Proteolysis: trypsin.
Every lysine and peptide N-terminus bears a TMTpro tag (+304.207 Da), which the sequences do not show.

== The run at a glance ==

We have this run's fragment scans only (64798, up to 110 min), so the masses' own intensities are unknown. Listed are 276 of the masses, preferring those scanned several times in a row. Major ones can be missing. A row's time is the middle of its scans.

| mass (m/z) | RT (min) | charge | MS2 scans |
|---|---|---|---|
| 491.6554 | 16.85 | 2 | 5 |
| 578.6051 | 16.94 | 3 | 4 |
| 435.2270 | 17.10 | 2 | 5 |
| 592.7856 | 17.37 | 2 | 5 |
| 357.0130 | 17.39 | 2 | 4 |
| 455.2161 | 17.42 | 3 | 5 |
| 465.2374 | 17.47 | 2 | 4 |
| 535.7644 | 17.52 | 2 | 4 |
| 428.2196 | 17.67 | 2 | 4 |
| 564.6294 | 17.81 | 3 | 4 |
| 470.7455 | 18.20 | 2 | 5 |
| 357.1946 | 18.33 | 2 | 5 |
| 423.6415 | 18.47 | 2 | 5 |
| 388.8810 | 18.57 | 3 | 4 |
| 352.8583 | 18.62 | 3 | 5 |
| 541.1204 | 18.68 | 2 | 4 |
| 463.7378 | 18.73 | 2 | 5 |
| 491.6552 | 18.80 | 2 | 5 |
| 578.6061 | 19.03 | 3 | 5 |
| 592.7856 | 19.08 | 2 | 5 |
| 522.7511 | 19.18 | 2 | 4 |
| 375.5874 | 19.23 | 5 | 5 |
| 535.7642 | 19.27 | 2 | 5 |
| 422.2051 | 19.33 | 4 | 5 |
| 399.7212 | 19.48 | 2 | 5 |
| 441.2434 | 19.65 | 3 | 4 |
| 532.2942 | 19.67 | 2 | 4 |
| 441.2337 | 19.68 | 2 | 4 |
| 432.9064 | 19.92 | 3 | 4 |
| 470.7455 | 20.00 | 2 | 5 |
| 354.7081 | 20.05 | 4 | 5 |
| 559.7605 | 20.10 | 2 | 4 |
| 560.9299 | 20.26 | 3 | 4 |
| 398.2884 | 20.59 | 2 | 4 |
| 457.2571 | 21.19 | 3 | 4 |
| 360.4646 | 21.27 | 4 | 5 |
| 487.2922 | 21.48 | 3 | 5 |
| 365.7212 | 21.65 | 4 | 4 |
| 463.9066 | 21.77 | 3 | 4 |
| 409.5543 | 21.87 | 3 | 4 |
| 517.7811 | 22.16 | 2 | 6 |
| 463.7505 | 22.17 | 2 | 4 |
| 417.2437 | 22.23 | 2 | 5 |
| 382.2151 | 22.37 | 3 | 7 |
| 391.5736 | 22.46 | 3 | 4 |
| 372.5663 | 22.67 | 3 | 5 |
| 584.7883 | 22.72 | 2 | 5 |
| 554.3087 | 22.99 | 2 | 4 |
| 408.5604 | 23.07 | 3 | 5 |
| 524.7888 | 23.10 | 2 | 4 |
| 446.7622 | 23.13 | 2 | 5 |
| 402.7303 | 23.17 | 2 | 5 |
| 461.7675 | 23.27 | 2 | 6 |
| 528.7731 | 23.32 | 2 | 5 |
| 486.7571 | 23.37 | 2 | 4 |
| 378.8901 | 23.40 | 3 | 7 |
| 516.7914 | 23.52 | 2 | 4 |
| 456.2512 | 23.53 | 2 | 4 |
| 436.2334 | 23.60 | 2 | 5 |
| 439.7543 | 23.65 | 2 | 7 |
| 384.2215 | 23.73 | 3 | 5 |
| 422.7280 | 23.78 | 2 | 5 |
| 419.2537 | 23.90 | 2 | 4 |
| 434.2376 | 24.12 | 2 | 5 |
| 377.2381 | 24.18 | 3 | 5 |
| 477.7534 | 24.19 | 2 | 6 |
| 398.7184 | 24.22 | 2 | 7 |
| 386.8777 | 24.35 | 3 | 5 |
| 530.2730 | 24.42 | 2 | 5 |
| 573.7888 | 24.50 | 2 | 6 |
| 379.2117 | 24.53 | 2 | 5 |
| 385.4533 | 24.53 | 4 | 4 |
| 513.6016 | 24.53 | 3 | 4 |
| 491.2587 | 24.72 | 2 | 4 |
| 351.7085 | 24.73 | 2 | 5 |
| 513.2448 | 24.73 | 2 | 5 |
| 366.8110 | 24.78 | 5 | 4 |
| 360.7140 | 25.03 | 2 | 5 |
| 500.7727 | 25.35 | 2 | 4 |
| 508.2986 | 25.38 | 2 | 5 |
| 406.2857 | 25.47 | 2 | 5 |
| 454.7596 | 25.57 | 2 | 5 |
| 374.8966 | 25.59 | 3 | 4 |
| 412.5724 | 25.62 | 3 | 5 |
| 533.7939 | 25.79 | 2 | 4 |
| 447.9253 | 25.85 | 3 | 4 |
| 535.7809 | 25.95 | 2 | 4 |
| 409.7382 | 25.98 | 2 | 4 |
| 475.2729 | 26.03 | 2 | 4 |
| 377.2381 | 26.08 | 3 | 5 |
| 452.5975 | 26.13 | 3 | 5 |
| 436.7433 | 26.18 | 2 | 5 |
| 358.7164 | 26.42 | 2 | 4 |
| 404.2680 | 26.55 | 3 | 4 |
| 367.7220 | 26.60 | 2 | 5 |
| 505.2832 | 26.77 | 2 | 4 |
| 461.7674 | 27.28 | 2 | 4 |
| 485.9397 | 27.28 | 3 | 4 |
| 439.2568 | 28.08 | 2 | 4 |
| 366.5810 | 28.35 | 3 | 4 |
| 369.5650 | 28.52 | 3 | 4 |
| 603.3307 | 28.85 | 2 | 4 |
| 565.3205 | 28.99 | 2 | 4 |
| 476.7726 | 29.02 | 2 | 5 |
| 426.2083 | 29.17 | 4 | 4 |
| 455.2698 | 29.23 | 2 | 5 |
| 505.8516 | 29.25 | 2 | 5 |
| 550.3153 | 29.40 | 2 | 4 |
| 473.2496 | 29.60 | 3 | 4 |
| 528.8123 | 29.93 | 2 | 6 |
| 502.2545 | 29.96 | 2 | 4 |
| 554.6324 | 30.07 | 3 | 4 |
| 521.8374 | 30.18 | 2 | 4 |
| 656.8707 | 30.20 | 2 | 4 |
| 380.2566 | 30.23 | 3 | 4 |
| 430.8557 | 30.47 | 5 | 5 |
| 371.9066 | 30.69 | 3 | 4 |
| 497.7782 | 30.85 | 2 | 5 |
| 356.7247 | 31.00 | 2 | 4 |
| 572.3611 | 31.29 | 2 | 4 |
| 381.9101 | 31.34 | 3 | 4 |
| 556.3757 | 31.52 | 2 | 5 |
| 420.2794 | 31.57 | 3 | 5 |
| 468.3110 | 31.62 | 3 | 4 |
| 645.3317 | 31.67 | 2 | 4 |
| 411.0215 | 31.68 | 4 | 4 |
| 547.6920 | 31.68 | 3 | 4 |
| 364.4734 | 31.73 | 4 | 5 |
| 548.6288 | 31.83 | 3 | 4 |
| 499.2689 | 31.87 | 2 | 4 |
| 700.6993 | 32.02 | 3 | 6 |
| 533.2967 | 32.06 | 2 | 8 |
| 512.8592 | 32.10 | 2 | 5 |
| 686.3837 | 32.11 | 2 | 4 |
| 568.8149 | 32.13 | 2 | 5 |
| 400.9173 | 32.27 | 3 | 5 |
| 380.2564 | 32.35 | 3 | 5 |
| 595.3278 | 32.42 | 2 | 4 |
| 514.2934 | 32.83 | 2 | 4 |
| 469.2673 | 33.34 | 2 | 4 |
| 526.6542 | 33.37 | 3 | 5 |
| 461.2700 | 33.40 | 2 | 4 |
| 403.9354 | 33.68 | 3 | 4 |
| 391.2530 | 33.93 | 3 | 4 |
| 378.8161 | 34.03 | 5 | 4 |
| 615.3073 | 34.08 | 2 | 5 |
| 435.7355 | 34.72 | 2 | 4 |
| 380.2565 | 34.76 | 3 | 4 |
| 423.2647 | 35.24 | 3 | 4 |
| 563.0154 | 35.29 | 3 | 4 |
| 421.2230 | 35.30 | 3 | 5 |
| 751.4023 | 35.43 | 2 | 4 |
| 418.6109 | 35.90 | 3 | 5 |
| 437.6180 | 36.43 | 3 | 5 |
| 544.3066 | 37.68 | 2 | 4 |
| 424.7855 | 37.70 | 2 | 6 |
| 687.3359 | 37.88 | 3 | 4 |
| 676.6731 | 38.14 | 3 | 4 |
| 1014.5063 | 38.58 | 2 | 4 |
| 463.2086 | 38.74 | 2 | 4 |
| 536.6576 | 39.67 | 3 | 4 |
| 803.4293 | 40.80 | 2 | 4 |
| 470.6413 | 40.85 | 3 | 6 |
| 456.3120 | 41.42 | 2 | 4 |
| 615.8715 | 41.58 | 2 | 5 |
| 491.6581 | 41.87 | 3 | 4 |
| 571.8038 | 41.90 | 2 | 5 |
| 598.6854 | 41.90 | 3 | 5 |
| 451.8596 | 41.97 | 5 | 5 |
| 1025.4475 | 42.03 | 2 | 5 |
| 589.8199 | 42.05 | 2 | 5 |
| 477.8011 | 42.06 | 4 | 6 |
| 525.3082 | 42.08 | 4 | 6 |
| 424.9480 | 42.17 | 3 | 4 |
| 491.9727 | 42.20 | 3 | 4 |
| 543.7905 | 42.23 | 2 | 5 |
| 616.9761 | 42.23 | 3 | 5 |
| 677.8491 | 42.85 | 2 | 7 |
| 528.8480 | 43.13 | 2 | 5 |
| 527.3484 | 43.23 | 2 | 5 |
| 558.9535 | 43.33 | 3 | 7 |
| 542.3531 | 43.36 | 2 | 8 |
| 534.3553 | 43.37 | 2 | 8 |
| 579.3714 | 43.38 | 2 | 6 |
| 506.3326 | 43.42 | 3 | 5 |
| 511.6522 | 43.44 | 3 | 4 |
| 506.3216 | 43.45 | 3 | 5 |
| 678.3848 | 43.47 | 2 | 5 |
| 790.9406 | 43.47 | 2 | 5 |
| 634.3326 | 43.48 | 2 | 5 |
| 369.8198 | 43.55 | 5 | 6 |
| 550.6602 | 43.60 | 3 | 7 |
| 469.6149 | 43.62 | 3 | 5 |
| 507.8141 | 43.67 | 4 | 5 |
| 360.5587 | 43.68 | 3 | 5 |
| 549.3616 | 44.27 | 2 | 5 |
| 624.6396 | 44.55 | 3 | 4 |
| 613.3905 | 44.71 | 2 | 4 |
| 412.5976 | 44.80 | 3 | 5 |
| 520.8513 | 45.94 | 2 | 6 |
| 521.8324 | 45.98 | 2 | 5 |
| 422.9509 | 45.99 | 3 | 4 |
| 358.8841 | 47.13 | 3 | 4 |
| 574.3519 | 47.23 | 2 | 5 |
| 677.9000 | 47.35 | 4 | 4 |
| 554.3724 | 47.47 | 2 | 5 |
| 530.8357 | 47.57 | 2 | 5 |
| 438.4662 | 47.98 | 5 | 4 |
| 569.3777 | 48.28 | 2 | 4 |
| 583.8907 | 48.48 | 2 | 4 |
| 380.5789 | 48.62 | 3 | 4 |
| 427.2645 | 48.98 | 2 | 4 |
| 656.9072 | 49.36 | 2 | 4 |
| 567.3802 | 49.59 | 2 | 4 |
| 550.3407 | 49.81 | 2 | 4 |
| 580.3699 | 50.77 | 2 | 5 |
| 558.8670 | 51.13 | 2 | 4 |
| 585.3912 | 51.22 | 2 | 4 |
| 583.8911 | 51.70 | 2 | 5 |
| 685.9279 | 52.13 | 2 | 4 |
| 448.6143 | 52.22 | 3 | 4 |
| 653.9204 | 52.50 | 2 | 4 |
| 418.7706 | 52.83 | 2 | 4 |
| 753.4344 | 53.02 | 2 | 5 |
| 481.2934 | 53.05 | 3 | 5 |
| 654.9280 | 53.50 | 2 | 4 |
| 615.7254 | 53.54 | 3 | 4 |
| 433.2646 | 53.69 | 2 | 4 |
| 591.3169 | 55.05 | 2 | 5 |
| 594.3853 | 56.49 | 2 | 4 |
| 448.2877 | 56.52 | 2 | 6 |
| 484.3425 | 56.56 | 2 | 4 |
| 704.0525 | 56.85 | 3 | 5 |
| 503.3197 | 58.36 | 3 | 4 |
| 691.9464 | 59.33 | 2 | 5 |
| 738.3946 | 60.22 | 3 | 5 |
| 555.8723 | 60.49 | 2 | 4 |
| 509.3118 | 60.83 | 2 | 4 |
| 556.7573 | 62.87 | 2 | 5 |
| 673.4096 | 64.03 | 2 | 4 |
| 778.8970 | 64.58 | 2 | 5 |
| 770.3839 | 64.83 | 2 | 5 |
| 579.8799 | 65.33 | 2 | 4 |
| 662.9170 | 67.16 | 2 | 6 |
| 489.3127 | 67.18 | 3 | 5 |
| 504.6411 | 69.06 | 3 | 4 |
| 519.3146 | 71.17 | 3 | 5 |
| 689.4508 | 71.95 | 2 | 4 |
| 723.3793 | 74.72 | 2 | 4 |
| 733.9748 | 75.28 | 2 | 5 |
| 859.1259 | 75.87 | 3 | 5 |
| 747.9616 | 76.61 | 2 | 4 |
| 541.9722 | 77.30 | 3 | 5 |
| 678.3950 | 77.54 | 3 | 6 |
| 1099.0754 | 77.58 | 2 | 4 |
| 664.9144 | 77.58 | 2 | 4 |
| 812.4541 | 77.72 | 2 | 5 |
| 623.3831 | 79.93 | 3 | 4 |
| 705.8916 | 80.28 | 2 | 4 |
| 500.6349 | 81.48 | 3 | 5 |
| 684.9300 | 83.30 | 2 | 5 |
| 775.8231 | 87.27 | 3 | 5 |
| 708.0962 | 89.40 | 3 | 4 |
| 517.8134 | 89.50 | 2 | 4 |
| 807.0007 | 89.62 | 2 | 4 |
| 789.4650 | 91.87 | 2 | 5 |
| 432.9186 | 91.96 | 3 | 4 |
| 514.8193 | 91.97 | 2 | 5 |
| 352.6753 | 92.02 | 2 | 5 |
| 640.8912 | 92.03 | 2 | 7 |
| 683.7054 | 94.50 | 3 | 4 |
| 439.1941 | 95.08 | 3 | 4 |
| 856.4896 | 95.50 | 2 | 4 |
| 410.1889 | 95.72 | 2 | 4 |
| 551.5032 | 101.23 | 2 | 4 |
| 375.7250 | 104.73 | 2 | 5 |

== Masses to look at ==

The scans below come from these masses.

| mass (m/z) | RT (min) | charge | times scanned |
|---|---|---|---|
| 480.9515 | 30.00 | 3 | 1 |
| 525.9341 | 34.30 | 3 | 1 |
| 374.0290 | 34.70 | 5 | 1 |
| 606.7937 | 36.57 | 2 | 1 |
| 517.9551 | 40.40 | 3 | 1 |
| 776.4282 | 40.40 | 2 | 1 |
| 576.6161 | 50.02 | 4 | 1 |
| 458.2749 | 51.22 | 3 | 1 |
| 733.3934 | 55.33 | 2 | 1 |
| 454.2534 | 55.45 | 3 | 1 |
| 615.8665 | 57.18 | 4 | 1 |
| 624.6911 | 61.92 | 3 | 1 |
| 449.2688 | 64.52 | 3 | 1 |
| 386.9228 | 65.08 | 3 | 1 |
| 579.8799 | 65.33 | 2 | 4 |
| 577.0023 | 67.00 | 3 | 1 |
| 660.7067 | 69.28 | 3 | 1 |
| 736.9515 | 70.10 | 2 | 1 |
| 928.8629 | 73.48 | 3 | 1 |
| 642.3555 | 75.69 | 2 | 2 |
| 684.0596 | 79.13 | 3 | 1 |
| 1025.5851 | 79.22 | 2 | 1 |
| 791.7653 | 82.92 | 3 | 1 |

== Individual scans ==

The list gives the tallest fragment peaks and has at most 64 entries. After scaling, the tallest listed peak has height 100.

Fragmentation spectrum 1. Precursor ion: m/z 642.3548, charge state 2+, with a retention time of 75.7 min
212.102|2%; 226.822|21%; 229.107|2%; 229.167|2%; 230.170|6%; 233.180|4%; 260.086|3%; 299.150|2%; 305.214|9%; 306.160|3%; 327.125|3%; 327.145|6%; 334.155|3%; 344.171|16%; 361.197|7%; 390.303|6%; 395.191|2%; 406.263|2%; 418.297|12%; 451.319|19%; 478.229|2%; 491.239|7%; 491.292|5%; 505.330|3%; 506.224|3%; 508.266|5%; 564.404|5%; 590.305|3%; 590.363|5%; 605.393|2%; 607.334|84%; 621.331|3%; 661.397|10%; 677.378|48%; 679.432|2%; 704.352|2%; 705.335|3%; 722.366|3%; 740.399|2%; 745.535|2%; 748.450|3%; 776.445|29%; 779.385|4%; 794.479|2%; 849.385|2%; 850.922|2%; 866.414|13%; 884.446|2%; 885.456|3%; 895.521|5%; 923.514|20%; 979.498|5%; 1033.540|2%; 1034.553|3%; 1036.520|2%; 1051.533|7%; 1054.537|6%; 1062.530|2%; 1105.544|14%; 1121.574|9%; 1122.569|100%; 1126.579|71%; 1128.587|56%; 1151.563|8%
Peak assignments: 361.197 y2, 508.266 y3, 607.334 y4, 722.366 y5, 779.385 y6, 866.414 y7, 418.297 b1, 505.330 b2, 677.378 b4, 776.445 b5, 923.514 b6, 344.171 y2-NH3, 491.239 y3-NH3, 590.305 y4-NH3, 704.352 y5-H2O, 705.335 y5-NH3, 849.385 y7-NH3, 390.303 a1, 748.450 a5, 895.521 a6, 260.086 internal-SGD, 305.214 whole tag
Putative peptide: LSGDVFWR
Confidence: almost certain

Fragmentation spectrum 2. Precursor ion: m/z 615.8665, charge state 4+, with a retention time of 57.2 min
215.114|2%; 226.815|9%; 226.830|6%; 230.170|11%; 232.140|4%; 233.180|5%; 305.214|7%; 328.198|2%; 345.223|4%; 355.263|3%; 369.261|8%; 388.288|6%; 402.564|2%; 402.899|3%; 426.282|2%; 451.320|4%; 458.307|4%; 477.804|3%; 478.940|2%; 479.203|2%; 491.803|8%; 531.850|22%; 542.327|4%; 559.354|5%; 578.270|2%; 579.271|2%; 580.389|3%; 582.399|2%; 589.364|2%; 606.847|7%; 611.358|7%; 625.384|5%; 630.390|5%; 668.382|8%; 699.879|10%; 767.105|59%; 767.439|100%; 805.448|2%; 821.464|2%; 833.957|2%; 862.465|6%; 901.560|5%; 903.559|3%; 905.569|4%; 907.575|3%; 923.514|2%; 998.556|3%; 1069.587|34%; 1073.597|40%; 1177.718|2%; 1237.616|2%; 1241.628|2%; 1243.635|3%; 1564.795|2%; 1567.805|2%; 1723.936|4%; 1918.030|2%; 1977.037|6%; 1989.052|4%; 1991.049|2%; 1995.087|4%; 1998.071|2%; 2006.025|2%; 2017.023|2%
Peak assignments: 232.140 y2, 345.223 y3, 458.307 y4, 559.354 y5, 630.390 y6, 531.850 y7^2, 1177.718 y8, 589.364 y8^2, 805.448 y12^2, 833.957 y13^2, 1723.936 y14, 862.465 y14^2, 369.261 b1^2, 426.282 b3^2, 491.803 b4^2, 542.327 b5^2, 606.847 b6^2, 699.879 b8^2, 668.382 b11^3, 215.114 y2-NH3, 328.198 y3-NH3, 611.358 precursor-H2O^4, 305.214 whole tag
Putative peptide: KGGMTEADKATLLGR
Confidence: almost certain

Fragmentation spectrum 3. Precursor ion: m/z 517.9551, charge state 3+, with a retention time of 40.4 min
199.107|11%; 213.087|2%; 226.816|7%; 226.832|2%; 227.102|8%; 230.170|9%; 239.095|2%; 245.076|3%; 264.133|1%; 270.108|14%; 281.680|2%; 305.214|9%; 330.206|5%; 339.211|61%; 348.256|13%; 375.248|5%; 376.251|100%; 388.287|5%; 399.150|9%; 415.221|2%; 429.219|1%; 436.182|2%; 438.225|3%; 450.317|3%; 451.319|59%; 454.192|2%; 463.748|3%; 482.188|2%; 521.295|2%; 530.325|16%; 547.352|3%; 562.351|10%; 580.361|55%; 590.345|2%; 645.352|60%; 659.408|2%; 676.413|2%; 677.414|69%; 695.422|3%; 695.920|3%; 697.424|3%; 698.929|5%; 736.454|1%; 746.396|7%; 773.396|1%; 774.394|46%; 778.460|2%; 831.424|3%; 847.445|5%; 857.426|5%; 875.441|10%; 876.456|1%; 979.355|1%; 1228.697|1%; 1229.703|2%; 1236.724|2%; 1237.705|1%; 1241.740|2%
Peak assignments: 451.319 y1, 580.361 y2, 677.414 y3, 339.211 y3^2, 778.460 y4, 376.251 b1, 530.325 b3, 645.352 b4, 774.394 b5, 875.441 b6, 562.351 y2-H2O, 281.680 y2-H2O^2, 659.408 y3-H2O, 330.206 y3-H2O^2, 857.426 b6-H2O, 348.256 a1, 746.396 a5, 847.445 a6, 199.107 internal-TP, 227.102 internal-PE, 245.076 internal-DE, 270.108 internal-PGD, 399.150 internal-PGDE, 305.214 whole tag
Putative peptide: APGDETPEK
Confidence: almost certain

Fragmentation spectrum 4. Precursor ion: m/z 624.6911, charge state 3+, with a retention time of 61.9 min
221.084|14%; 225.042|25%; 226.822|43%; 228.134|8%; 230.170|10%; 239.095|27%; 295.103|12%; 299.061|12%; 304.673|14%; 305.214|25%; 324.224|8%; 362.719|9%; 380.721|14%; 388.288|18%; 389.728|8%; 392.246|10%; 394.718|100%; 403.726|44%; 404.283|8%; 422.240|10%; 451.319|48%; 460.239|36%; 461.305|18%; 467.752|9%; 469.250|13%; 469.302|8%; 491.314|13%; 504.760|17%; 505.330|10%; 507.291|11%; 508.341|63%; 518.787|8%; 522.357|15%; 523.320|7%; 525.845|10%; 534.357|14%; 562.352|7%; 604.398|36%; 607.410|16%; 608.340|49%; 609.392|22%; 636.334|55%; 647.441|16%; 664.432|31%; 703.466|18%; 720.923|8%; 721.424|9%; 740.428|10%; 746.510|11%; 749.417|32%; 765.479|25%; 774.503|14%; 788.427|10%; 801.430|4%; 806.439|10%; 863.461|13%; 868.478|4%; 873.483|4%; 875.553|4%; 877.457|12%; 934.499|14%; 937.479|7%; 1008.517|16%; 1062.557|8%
Peak assignments: 451.319 y1, 508.341 y2, 607.410 y3, 664.432 y4, 765.479 y5, 404.283 b1, 461.305 b2, 608.340 b3, 806.439 b5, 937.479 b6, 1008.517 b7, 491.314 y2-NH3, 788.427 b5-H2O, 873.483 b6-CH4SO, 305.214 whole tag
Putative peptide: VGM(+15.99)PTMAVTGVGK
Confidence: almost certain
Likely co-fragmented peptide: SVIVATQQMSAK [z=3] - 522.357 y2, 604.398 b3, 609.392 y3, 703.466 b4, 740.428 y4, 774.503 b5, 875.553 b6

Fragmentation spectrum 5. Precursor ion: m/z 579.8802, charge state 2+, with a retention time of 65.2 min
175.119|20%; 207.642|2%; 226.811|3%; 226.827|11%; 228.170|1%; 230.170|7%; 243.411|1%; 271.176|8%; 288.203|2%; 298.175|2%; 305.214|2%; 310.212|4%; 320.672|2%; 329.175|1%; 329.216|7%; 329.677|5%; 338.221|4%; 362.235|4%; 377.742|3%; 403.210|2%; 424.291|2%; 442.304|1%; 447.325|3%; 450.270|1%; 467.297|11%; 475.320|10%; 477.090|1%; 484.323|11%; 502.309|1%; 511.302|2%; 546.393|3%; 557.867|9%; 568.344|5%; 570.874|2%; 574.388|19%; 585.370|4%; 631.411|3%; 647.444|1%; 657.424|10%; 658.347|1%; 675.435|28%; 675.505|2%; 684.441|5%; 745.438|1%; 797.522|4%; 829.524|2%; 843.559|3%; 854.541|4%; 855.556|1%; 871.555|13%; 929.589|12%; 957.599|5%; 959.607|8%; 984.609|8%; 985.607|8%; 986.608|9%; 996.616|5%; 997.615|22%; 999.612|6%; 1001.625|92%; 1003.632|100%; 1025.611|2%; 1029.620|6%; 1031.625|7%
Peak assignments: 175.119 y1, 288.203 y2, 484.323 y4, 585.370 y5, 684.441 y6, 797.522 y7, 362.235 b1, 475.320 b2, 574.388 b3, 675.435 b4, 871.555 b6, 271.176 y2-NH3, 467.297 y4-NH3, 568.344 y5-NH3, 657.424 b4-H2O, 447.325 a2, 546.393 a3, 647.444 a4, 843.559 a6, 570.874 precursor-H2O^2, 298.175 internal-VTP, 310.212 internal-PVL, 305.214 whole tag
Putative peptide: GLVTPVLR
Confidence: almost certain

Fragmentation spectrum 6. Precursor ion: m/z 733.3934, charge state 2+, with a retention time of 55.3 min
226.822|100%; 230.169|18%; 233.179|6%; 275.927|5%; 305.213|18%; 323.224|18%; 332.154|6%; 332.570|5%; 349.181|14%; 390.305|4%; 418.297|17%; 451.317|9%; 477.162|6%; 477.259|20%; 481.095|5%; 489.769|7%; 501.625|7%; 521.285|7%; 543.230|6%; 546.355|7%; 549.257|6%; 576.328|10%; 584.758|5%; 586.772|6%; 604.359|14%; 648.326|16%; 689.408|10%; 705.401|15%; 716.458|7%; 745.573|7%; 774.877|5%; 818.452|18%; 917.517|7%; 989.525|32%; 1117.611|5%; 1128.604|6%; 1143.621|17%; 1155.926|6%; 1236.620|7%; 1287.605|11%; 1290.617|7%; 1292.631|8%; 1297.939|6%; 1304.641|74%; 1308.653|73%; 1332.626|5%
Peak assignments: 349.181 y3, 549.257 y5, 648.326 y6, 989.525 y9, 477.259 b2, 576.328 b3, 689.408 b4, 818.452 b5, 917.517 b6, 1117.611 b8, 332.154 y3-NH3, 305.213 whole tag
Putative peptide: GDVIQ(+0.98)VAESSR
Confidence: almost certain

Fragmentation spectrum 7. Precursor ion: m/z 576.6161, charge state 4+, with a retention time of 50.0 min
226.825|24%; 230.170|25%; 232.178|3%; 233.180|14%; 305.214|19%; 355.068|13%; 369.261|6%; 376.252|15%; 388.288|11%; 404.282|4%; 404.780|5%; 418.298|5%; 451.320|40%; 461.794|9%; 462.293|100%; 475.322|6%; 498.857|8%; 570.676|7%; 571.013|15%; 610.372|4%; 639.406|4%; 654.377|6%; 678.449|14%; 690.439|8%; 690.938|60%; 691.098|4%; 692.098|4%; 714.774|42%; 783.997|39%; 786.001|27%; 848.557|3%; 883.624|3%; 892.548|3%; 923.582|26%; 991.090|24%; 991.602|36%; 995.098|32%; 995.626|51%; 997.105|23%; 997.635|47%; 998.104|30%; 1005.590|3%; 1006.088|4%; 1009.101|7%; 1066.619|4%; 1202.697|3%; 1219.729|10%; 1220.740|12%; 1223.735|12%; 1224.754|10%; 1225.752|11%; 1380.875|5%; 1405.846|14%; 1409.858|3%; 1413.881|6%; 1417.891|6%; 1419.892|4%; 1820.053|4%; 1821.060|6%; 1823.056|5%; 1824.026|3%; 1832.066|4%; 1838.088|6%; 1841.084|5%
Peak assignments: 451.320 y1, 883.624 y2, 498.857 y3^2, 1380.875 y7, 690.938 y7^2, 376.252 b1, 404.780 b2^2, 923.582 b3, 462.293 b3^2, 654.377 b7^2, 305.214 whole tag
Putative peptide: AKDPSAELKK
Confidence: highly likely

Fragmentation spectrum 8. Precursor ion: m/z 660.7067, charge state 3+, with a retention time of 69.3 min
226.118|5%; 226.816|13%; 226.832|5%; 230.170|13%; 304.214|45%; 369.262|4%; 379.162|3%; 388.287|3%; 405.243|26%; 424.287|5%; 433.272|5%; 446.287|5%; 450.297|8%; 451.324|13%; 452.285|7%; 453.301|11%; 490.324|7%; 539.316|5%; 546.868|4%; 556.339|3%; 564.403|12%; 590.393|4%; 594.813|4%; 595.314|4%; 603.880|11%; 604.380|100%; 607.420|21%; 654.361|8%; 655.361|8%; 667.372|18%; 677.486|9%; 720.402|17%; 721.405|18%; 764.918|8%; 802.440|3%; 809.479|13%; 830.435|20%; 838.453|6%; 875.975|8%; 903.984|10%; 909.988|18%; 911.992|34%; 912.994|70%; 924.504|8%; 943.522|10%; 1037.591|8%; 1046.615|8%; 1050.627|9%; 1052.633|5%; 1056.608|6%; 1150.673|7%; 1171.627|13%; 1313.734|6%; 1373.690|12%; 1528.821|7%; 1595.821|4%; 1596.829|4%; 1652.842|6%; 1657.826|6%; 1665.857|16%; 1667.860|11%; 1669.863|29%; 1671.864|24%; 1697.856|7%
Peak assignments: 607.420 y2, 304.214 y2^2, 809.479 y4, 405.243 y4^2, 924.504 y5, 1037.591 y6, 1150.673 y7, 1313.734 y8, 721.405 y9^2, 1528.821 y10, 764.918 y10^2, 452.285 b1, 539.316 b2, 667.372 b3, 830.435 b4, 943.522 b5, 1056.608 b6, 1171.627 b7, 1373.690 b9, 590.393 y2-NH3, 424.287 a1, 802.440 a4, 379.162 internal-SQY
Putative peptide: FSQYLLDSDKR
Confidence: almost certain

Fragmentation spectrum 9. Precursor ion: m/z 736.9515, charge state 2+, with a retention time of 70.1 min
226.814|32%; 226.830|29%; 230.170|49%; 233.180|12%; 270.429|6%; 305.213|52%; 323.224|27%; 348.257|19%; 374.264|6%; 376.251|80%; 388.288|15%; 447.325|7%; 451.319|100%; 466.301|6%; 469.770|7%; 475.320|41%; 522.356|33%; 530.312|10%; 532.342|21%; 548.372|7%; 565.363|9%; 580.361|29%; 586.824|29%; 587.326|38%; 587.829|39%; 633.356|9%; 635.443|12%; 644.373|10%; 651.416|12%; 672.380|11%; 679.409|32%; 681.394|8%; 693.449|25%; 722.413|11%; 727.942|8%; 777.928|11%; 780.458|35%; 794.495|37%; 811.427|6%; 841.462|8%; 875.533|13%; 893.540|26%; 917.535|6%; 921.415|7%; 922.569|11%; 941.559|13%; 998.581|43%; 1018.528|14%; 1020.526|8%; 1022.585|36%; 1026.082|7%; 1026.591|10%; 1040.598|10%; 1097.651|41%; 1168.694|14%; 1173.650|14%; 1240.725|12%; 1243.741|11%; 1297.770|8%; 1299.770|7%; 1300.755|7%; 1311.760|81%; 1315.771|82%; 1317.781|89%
Peak assignments: 451.319 y1, 580.361 y2, 693.449 y3, 794.495 y4, 941.559 y5, 998.581 y6, 1097.651 y7, 376.251 b1, 475.320 b2, 532.342 b3, 679.409 b4, 780.458 b5, 893.540 b6, 1022.585 b7, 875.533 b6-H2O, 348.257 a1, 447.325 a2, 651.416 a4, 727.942 precursor-H2O^2, 305.213 whole tag
Putative peptide: AVGFTLEK
Confidence: almost certain

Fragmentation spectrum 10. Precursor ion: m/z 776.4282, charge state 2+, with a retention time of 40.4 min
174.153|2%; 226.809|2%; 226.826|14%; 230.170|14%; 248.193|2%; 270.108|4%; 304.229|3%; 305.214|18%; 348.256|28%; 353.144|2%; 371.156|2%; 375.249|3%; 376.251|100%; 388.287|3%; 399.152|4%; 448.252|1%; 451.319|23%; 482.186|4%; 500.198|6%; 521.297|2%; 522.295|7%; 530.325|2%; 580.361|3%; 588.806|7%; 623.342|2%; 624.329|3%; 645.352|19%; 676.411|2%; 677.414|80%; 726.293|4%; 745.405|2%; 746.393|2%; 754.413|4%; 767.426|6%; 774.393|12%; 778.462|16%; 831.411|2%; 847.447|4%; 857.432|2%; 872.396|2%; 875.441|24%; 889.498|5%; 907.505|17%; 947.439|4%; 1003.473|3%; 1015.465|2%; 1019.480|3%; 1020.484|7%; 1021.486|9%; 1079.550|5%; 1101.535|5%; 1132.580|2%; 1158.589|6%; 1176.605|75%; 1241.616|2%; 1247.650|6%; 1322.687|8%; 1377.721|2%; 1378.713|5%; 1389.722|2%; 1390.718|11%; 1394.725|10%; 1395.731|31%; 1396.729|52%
The same neutral mass as scan 3, at another charge and at about the same time. Recurring here: that scan's b3, b4, b5, b6, y1, y2, y3 and y4.
Peak assignments: 451.319 y1, 580.361 y2, 677.414 y3, 778.462 y4, 907.505 y5, 1079.550 y7, 1176.605 y8, 588.806 y8^2, 376.251 b1, 530.325 b3, 645.352 b4, 774.393 b5, 875.441 b6, 1101.535 b8, 889.498 y5-H2O, 1158.589 y8-H2O, 857.432 b6-H2O, 348.256 a1, 847.447 a6, 767.426 precursor-H2O^2, 270.108 internal-PGD, 399.152 internal-PGDE, 500.198 internal-PGDET, 305.214 whole tag
Putative peptide: APGDETPEK
Confidence: almost certain

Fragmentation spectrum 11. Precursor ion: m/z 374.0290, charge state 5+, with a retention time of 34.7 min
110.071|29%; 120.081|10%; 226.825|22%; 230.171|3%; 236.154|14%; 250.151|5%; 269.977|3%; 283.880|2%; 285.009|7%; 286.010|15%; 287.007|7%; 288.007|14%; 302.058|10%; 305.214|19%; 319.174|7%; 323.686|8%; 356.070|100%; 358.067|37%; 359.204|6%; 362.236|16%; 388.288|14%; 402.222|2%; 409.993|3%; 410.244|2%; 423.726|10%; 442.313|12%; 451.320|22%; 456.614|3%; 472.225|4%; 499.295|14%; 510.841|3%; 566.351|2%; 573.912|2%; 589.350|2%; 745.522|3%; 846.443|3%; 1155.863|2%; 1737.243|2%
Peak assignments: 451.320 y1, 442.313 y2^2, 510.841 y3^2, 456.614 y6^3, 362.236 b1, 499.295 b2, 250.151 b2^2, 323.686 b3^2, 359.204 b4^2, 846.443 b5, 423.726 b5^2, 110.071 imm(H), 120.081 imm(F), 305.214 whole tag
Putative peptide: GHFAEHKK
Confidence: almost certain

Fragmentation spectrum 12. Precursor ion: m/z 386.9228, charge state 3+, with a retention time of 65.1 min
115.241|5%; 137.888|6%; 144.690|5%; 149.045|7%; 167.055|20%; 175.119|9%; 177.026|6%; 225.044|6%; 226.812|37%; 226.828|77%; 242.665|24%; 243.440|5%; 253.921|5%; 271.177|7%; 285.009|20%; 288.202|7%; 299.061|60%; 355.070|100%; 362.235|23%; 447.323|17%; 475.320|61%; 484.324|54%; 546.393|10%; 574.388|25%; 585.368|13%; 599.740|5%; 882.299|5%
The same neutral mass as scan 5, in a different charge state and at about the same time. Recurring here: scan 5's b1, b2, b3, y1, y2, y4 and y5.
Peak assignments: 175.119 y1, 288.202 y2, 484.324 y4, 242.665 y4^2, 585.368 y5, 362.235 b1, 475.320 b2, 574.388 b3, 271.177 y2-NH3, 447.323 a2, 546.393 a3
Putative peptide: GLVTPVLR
Confidence: almost certain

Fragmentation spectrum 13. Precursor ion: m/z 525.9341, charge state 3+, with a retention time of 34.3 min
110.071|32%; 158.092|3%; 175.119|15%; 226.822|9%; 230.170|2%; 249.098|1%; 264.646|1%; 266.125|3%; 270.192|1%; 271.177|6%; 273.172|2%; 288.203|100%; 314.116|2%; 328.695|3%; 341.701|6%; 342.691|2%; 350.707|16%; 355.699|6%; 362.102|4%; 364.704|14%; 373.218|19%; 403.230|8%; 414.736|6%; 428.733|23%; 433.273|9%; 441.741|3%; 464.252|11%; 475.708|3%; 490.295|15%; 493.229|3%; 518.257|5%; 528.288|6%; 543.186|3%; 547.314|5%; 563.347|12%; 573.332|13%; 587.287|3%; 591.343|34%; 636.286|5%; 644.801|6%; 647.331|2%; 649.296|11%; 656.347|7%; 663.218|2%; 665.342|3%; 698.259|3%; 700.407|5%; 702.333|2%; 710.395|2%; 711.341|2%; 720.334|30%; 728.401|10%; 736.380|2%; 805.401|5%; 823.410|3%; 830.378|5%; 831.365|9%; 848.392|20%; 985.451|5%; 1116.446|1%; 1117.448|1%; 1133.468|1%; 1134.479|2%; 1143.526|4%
Peak assignments: 175.119 y1, 288.203 y2, 403.230 y3, 518.257 y4, 649.296 y5, 720.334 y6, 848.392 y7, 985.451 y8, 493.229 y8^2, 1143.526 y10, 433.273 b1, 490.295 b2, 591.343 b3, 728.401 b4, 364.704 b4^2, 428.733 b5^2, 464.252 b6^2, 587.287 b8^2, 644.801 b9^2, 158.092 y1-NH3, 270.192 y2-H2O, 271.177 y2-NH3, 830.378 y7-H2O, 831.365 y7-NH3, 573.332 b3-H2O, 710.395 b4-H2O, 355.699 b4-H2O^2, 636.286 b9-NH3^2, 563.347 a3, 700.407 a4, 266.125 internal-HQ, 362.102 internal-MDD, 110.071 imm(H)
Putative peptide: QGTHQAMDDIR
Confidence: almost certain

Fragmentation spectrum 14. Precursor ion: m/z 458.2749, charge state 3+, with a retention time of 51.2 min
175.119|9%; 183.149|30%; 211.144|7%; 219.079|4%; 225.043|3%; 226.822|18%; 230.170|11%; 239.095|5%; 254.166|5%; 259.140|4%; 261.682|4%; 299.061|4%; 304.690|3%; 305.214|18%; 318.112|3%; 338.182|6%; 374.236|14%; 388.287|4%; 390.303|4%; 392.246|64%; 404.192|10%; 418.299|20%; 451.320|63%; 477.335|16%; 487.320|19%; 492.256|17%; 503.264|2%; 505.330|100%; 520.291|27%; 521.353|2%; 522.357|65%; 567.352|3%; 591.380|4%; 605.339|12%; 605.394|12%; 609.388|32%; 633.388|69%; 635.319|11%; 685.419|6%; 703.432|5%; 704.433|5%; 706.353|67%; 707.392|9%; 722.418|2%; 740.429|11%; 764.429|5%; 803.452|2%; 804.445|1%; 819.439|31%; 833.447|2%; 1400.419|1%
Peak assignments: 451.320 y1, 522.357 y2, 261.682 y2^2, 609.388 y3, 740.429 y4, 392.246 b1, 505.330 b2, 633.388 b3, 764.429 b4, 591.380 y3-H2O, 722.418 y4-H2O, 487.320 b2-H2O, 833.447 b5-H2O, 477.335 a2, 605.394 a3, 219.079 internal-MS, 305.214 whole tag
Putative peptide: SLQMSAK
Confidence: almost certain

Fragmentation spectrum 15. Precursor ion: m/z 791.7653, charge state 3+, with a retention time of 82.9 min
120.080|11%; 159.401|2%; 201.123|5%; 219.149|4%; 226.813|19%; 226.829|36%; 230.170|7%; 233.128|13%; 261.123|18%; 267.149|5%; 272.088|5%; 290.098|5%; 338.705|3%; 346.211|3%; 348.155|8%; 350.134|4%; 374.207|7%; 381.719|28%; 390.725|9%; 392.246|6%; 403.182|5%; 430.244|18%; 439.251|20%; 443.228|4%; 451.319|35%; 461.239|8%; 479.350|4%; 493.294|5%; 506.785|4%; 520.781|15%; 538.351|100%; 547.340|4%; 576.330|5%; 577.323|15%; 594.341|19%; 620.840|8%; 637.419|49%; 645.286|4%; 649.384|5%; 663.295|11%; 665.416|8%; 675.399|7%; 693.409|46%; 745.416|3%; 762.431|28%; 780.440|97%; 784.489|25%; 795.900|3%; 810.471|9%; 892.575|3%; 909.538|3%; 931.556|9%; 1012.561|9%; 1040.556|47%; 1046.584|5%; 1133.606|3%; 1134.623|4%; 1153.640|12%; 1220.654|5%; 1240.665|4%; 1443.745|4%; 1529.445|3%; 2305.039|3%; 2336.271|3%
Peak assignments: 451.319 y1, 538.351 y2, 637.419 y3, 784.489 y4, 931.556 y5, 1046.584 y6, 1133.606 y7, 1220.654 y8, 392.246 b1, 493.294 b2, 594.341 b3, 693.409 b4, 780.440 b5, 1040.556 b7, 1153.640 b8, 1240.665 b9, 576.330 b3-H2O, 675.399 b4-H2O, 762.431 b5-H2O, 665.416 a4, 1012.561 a7, 201.123 internal-TV, 233.128 internal-PY-CO, 261.123 internal-PY, 272.088 internal-SSD-H2O, 290.098 internal-SSD, 348.155 internal-SPY, 350.134 internal-SDF, 374.207 internal-PYI, 403.182 internal-ISSD, 461.239 internal-SPYI, 663.295 internal-PYISSD, 120.080 imm(F)
Putative peptide: STTVSPYISSDFFVSK
Confidence: almost certain

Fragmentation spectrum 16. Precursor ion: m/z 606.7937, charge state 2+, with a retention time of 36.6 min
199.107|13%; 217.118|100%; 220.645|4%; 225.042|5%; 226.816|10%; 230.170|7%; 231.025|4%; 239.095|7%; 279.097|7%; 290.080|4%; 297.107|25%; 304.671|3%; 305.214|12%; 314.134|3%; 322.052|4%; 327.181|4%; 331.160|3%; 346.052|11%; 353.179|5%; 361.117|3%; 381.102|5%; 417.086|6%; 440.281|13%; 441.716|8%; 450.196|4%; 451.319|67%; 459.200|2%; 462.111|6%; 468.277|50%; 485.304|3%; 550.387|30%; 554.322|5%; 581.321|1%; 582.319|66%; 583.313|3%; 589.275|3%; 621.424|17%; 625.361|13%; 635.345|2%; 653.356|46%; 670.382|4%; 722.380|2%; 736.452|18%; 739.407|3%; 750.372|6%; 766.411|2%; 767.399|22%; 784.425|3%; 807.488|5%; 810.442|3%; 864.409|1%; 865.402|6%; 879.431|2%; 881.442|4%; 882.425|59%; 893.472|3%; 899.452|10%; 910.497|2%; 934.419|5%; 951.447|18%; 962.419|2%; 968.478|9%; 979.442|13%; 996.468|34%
Peak assignments: 217.118 y2, 331.160 y3, 468.277 b1, 582.319 b2, 653.356 b3, 767.399 b4, 882.425 b5, 996.468 b6, 199.107 y2-H2O, 314.134 y3-NH3, 635.345 b3-H2O, 750.372 b4-NH3, 864.409 b5-H2O, 865.402 b5-NH3, 979.442 b6-NH3, 440.281 a1, 554.322 a2, 625.361 a3, 739.407 a4, 968.478 a6, 305.214 whole tag
Putative peptide: YNANDNPT
Confidence: almost certain

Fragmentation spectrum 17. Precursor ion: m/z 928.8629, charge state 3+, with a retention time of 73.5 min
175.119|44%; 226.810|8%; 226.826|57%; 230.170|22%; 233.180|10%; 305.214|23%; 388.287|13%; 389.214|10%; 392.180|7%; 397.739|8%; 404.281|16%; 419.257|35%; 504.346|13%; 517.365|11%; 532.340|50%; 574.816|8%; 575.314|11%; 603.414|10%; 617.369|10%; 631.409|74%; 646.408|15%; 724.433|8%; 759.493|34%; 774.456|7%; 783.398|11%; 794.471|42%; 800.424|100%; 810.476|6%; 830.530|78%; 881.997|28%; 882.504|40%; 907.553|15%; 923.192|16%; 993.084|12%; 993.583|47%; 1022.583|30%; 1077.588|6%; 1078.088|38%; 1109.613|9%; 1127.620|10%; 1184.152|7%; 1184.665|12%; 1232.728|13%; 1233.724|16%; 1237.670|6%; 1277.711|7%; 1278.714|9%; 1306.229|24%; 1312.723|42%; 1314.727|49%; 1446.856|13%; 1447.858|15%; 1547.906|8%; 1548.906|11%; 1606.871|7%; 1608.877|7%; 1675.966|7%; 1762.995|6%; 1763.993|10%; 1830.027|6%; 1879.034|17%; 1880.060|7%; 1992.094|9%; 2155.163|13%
Peak assignments: 175.119 y1, 389.214 y3, 575.314 y5, 800.424 y7, 1232.728 y8, 1446.856 y10, 1547.906 y11, 774.456 y11^2, 1675.966 y13, 1762.995 y14, 881.997 y14^2, 1077.588 y17^2, 419.257 b1, 532.340 b2, 631.409 b3, 794.471 b4, 907.553 b5, 1022.583 b6, 1109.613 b7, 1237.670 b9, 993.084 b13^2, 783.398 y7-NH3, 504.346 a2, 603.414 a3, 923.192 precursor-NH3^3, 392.180 internal-YLD, 305.214 whole tag, 882.504 y14^2 isotope, 1233.724 y8 isotope, 1447.858 y10 isotope, 1548.906 y11 isotope, 1763.993 y14 isotope
Putative peptide: NLVYLDSGATTLKPQSVVDR
Confidence: almost certain

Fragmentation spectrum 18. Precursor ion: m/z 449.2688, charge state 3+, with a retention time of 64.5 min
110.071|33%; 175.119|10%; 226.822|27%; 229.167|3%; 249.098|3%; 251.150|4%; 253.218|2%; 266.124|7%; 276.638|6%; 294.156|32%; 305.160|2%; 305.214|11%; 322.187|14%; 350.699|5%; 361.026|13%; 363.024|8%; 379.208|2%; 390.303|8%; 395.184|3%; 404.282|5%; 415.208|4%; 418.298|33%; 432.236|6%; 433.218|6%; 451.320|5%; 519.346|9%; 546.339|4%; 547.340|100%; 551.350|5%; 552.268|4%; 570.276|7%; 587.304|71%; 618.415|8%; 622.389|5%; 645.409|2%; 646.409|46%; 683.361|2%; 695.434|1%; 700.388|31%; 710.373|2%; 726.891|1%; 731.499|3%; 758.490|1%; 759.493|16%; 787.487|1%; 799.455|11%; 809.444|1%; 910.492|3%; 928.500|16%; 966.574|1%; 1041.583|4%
Peak assignments: 175.119 y1, 322.187 y2, 587.304 y4, 294.156 y4^2, 700.388 y5, 350.699 y5^2, 799.455 y6, 928.500 y7, 418.298 b1, 547.340 b2, 646.409 b3, 759.493 b4, 305.160 y2-NH3, 432.236 y3-H2O, 433.218 y3-NH3, 570.276 y4-NH3, 683.361 y5-NH3, 910.492 y7-H2O, 390.303 a1, 519.346 a2, 618.415 a3, 731.499 a4, 251.150 internal-LH, 266.124 internal-HQ, 379.208 internal-LHQ, 110.071 imm(H), 305.214 whole tag
Putative peptide: LEVLHQFR
Confidence: almost certain

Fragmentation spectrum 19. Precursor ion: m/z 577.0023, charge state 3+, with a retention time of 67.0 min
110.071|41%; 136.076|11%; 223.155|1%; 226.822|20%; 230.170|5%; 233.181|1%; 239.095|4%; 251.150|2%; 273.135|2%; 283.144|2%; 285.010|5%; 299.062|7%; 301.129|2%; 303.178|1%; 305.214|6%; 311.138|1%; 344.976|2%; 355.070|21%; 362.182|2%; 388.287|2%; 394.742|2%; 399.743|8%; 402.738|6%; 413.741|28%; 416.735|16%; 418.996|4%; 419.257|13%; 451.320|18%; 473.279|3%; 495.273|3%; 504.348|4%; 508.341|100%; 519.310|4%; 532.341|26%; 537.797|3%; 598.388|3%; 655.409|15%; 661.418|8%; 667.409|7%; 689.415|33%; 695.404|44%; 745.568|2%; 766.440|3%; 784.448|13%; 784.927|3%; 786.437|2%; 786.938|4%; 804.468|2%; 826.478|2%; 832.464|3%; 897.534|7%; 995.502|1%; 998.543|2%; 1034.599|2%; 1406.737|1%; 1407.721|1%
Peak assignments: 451.320 y1, 598.388 y2, 655.409 y3, 784.448 y4, 897.534 y5, 1034.599 y6, 419.257 b1, 532.341 b2, 695.404 b3, 832.464 b4, 416.735 b4^2, 473.279 b5^2, 537.797 b6^2, 766.440 y4-H2O, 504.348 a2, 667.409 a3, 804.468 a4, 223.155 internal-HL-CO, 251.150 internal-HL, 273.135 internal-YH-CO, 301.129 internal-YH, 110.071 imm(H), 136.076 imm(Y), 305.214 whole tag
Putative peptide: NLYHLEGFK
Confidence: almost certain

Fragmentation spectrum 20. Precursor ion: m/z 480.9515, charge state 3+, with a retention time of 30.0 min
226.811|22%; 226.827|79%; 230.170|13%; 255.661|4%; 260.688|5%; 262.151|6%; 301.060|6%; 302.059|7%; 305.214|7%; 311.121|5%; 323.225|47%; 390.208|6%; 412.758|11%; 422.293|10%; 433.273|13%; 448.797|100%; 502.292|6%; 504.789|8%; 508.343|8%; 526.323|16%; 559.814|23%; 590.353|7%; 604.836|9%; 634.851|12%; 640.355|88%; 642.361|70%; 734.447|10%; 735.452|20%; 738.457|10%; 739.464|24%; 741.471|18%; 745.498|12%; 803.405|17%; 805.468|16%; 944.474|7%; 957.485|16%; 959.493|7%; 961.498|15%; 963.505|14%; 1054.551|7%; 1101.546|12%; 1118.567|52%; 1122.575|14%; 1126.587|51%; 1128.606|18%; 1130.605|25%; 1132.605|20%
Peak assignments: 262.151 y2, 390.208 y3, 504.789 y6^2, 433.273 b1, 526.323 b4^2, 590.353 b5^2, 305.214 whole tag
Putative peptide: QKEGQSR
Confidence: less likely

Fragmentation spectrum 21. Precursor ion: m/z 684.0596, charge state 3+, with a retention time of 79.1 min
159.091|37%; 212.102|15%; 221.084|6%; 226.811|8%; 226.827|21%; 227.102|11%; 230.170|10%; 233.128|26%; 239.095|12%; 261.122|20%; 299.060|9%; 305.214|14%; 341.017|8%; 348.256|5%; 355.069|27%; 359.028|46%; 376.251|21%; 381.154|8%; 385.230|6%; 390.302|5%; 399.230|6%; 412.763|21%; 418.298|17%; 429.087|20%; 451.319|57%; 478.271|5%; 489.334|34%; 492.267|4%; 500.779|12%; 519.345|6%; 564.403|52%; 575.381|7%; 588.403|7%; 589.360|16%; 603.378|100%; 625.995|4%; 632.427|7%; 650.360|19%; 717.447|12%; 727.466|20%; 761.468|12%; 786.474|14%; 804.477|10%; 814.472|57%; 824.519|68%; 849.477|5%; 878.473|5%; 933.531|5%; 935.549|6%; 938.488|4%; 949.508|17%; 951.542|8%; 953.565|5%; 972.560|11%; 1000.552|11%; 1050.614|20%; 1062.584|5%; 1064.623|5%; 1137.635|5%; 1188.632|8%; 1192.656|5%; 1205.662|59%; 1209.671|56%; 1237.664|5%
Peak assignments: 451.319 y1, 564.403 y2, 727.466 y3, 824.519 y4, 412.763 y4^2, 953.565 y5, 1050.614 y6, 376.251 b1, 489.334 b2, 603.378 b3, 814.472 b5, 1000.552 b6, 935.549 y5-H2O, 348.256 a1, 575.381 a3, 786.474 a5, 972.560 a6, 212.102 internal-NP, 227.102 internal-PE, 233.128 internal-PY-CO, 261.122 internal-PY, 159.091 imm(W), 305.214 whole tag
Putative peptide: ALNPNWPEPYIK
Confidence: almost certain
Likely co-fragmented peptide: LAVESFLQR [z=2] - 588.403 b3, 650.360 y5, 717.447 b4, 804.477 b5, 878.473 y7, 949.508 y8, 951.542 b6, 1064.623 b7

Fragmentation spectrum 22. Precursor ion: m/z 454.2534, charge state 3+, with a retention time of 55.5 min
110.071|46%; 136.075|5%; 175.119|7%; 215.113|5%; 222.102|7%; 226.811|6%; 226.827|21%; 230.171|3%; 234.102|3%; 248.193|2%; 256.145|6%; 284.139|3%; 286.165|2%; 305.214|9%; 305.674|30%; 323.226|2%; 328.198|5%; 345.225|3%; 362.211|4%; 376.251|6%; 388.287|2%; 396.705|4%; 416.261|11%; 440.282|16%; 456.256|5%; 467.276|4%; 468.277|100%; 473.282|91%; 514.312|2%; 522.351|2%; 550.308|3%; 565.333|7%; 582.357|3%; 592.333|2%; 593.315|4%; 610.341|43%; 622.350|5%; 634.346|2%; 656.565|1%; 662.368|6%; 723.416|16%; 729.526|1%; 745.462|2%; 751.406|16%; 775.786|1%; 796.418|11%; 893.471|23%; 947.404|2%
Peak assignments: 175.119 y1, 345.225 y3, 416.261 y4, 473.282 y5, 610.341 y6, 305.674 y6^2, 796.418 y7, 893.471 y8, 468.277 b1, 565.333 b2, 751.406 b3, 215.113 y2-NH3, 328.198 y3-NH3, 456.256 y5-NH3, 593.315 y6-NH3, 440.282 a1, 723.416 a3, 256.145 internal-PW-CO, 284.139 internal-PW, 110.071 imm(H), 136.075 imm(Y), 305.214 whole tag
Putative peptide: YPWHGALGR
Confidence: almost certain

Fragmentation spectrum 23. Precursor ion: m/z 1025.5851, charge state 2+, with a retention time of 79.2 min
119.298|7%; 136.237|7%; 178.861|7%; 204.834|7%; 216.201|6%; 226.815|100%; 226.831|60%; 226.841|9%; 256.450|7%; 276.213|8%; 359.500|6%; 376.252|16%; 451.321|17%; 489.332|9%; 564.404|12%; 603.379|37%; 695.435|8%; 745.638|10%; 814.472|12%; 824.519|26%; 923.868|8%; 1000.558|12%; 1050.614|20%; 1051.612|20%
The same neutral mass as scan 21, in a different charge state and at about the same time. The peaks in common include scan 21's b2, b3, b5, b6, y1, y2, y4 and y6.
Peak assignments: 451.321 y1, 564.404 y2, 824.519 y4, 1050.614 y6, 376.252 b1, 489.332 b2, 603.379 b3, 814.472 b5, 1000.558 b6, 1051.612 y6 isotope
Putative peptide: ALNPNWPEPYIK
Confidence: almost certain

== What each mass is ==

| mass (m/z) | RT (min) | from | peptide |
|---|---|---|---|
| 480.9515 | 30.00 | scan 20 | QKEGQSR (only a guess) |
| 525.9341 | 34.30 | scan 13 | QGTHQAMDDIR |
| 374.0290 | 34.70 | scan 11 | GHFAEHKK |
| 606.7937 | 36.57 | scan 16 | YNANDNPT |
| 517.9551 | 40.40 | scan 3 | APGDETPEK |
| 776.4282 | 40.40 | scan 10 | APGDETPEK |
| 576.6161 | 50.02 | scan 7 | AKDPSAELKK |
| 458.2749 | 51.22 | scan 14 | SLQMSAK |
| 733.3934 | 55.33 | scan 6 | GDVIQ(+0.98)VAESSR |
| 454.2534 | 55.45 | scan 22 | YPWHGALGR |
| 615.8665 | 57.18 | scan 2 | KGGMTEADKATLLGR |
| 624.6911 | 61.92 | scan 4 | VGM(+15.99)PTMAVTGVGK |
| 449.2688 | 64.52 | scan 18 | LEVLHQFR |
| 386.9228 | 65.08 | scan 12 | GLVTPVLR |
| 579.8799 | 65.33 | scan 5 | GLVTPVLR |
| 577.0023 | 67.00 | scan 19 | NLYHLEGFK |
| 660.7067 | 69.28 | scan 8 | FSQYLLDSDKR |
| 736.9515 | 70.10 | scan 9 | AVGFTLEK |
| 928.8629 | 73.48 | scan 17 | NLVYLDSGATTLKPQSVVDR |
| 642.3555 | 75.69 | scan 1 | LSGDVFWR |
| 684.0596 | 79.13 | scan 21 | ALNPNWPEPYIK |
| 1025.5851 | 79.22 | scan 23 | ALNPNWPEPYIK |
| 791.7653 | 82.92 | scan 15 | STTVSPYISSDFFVSK |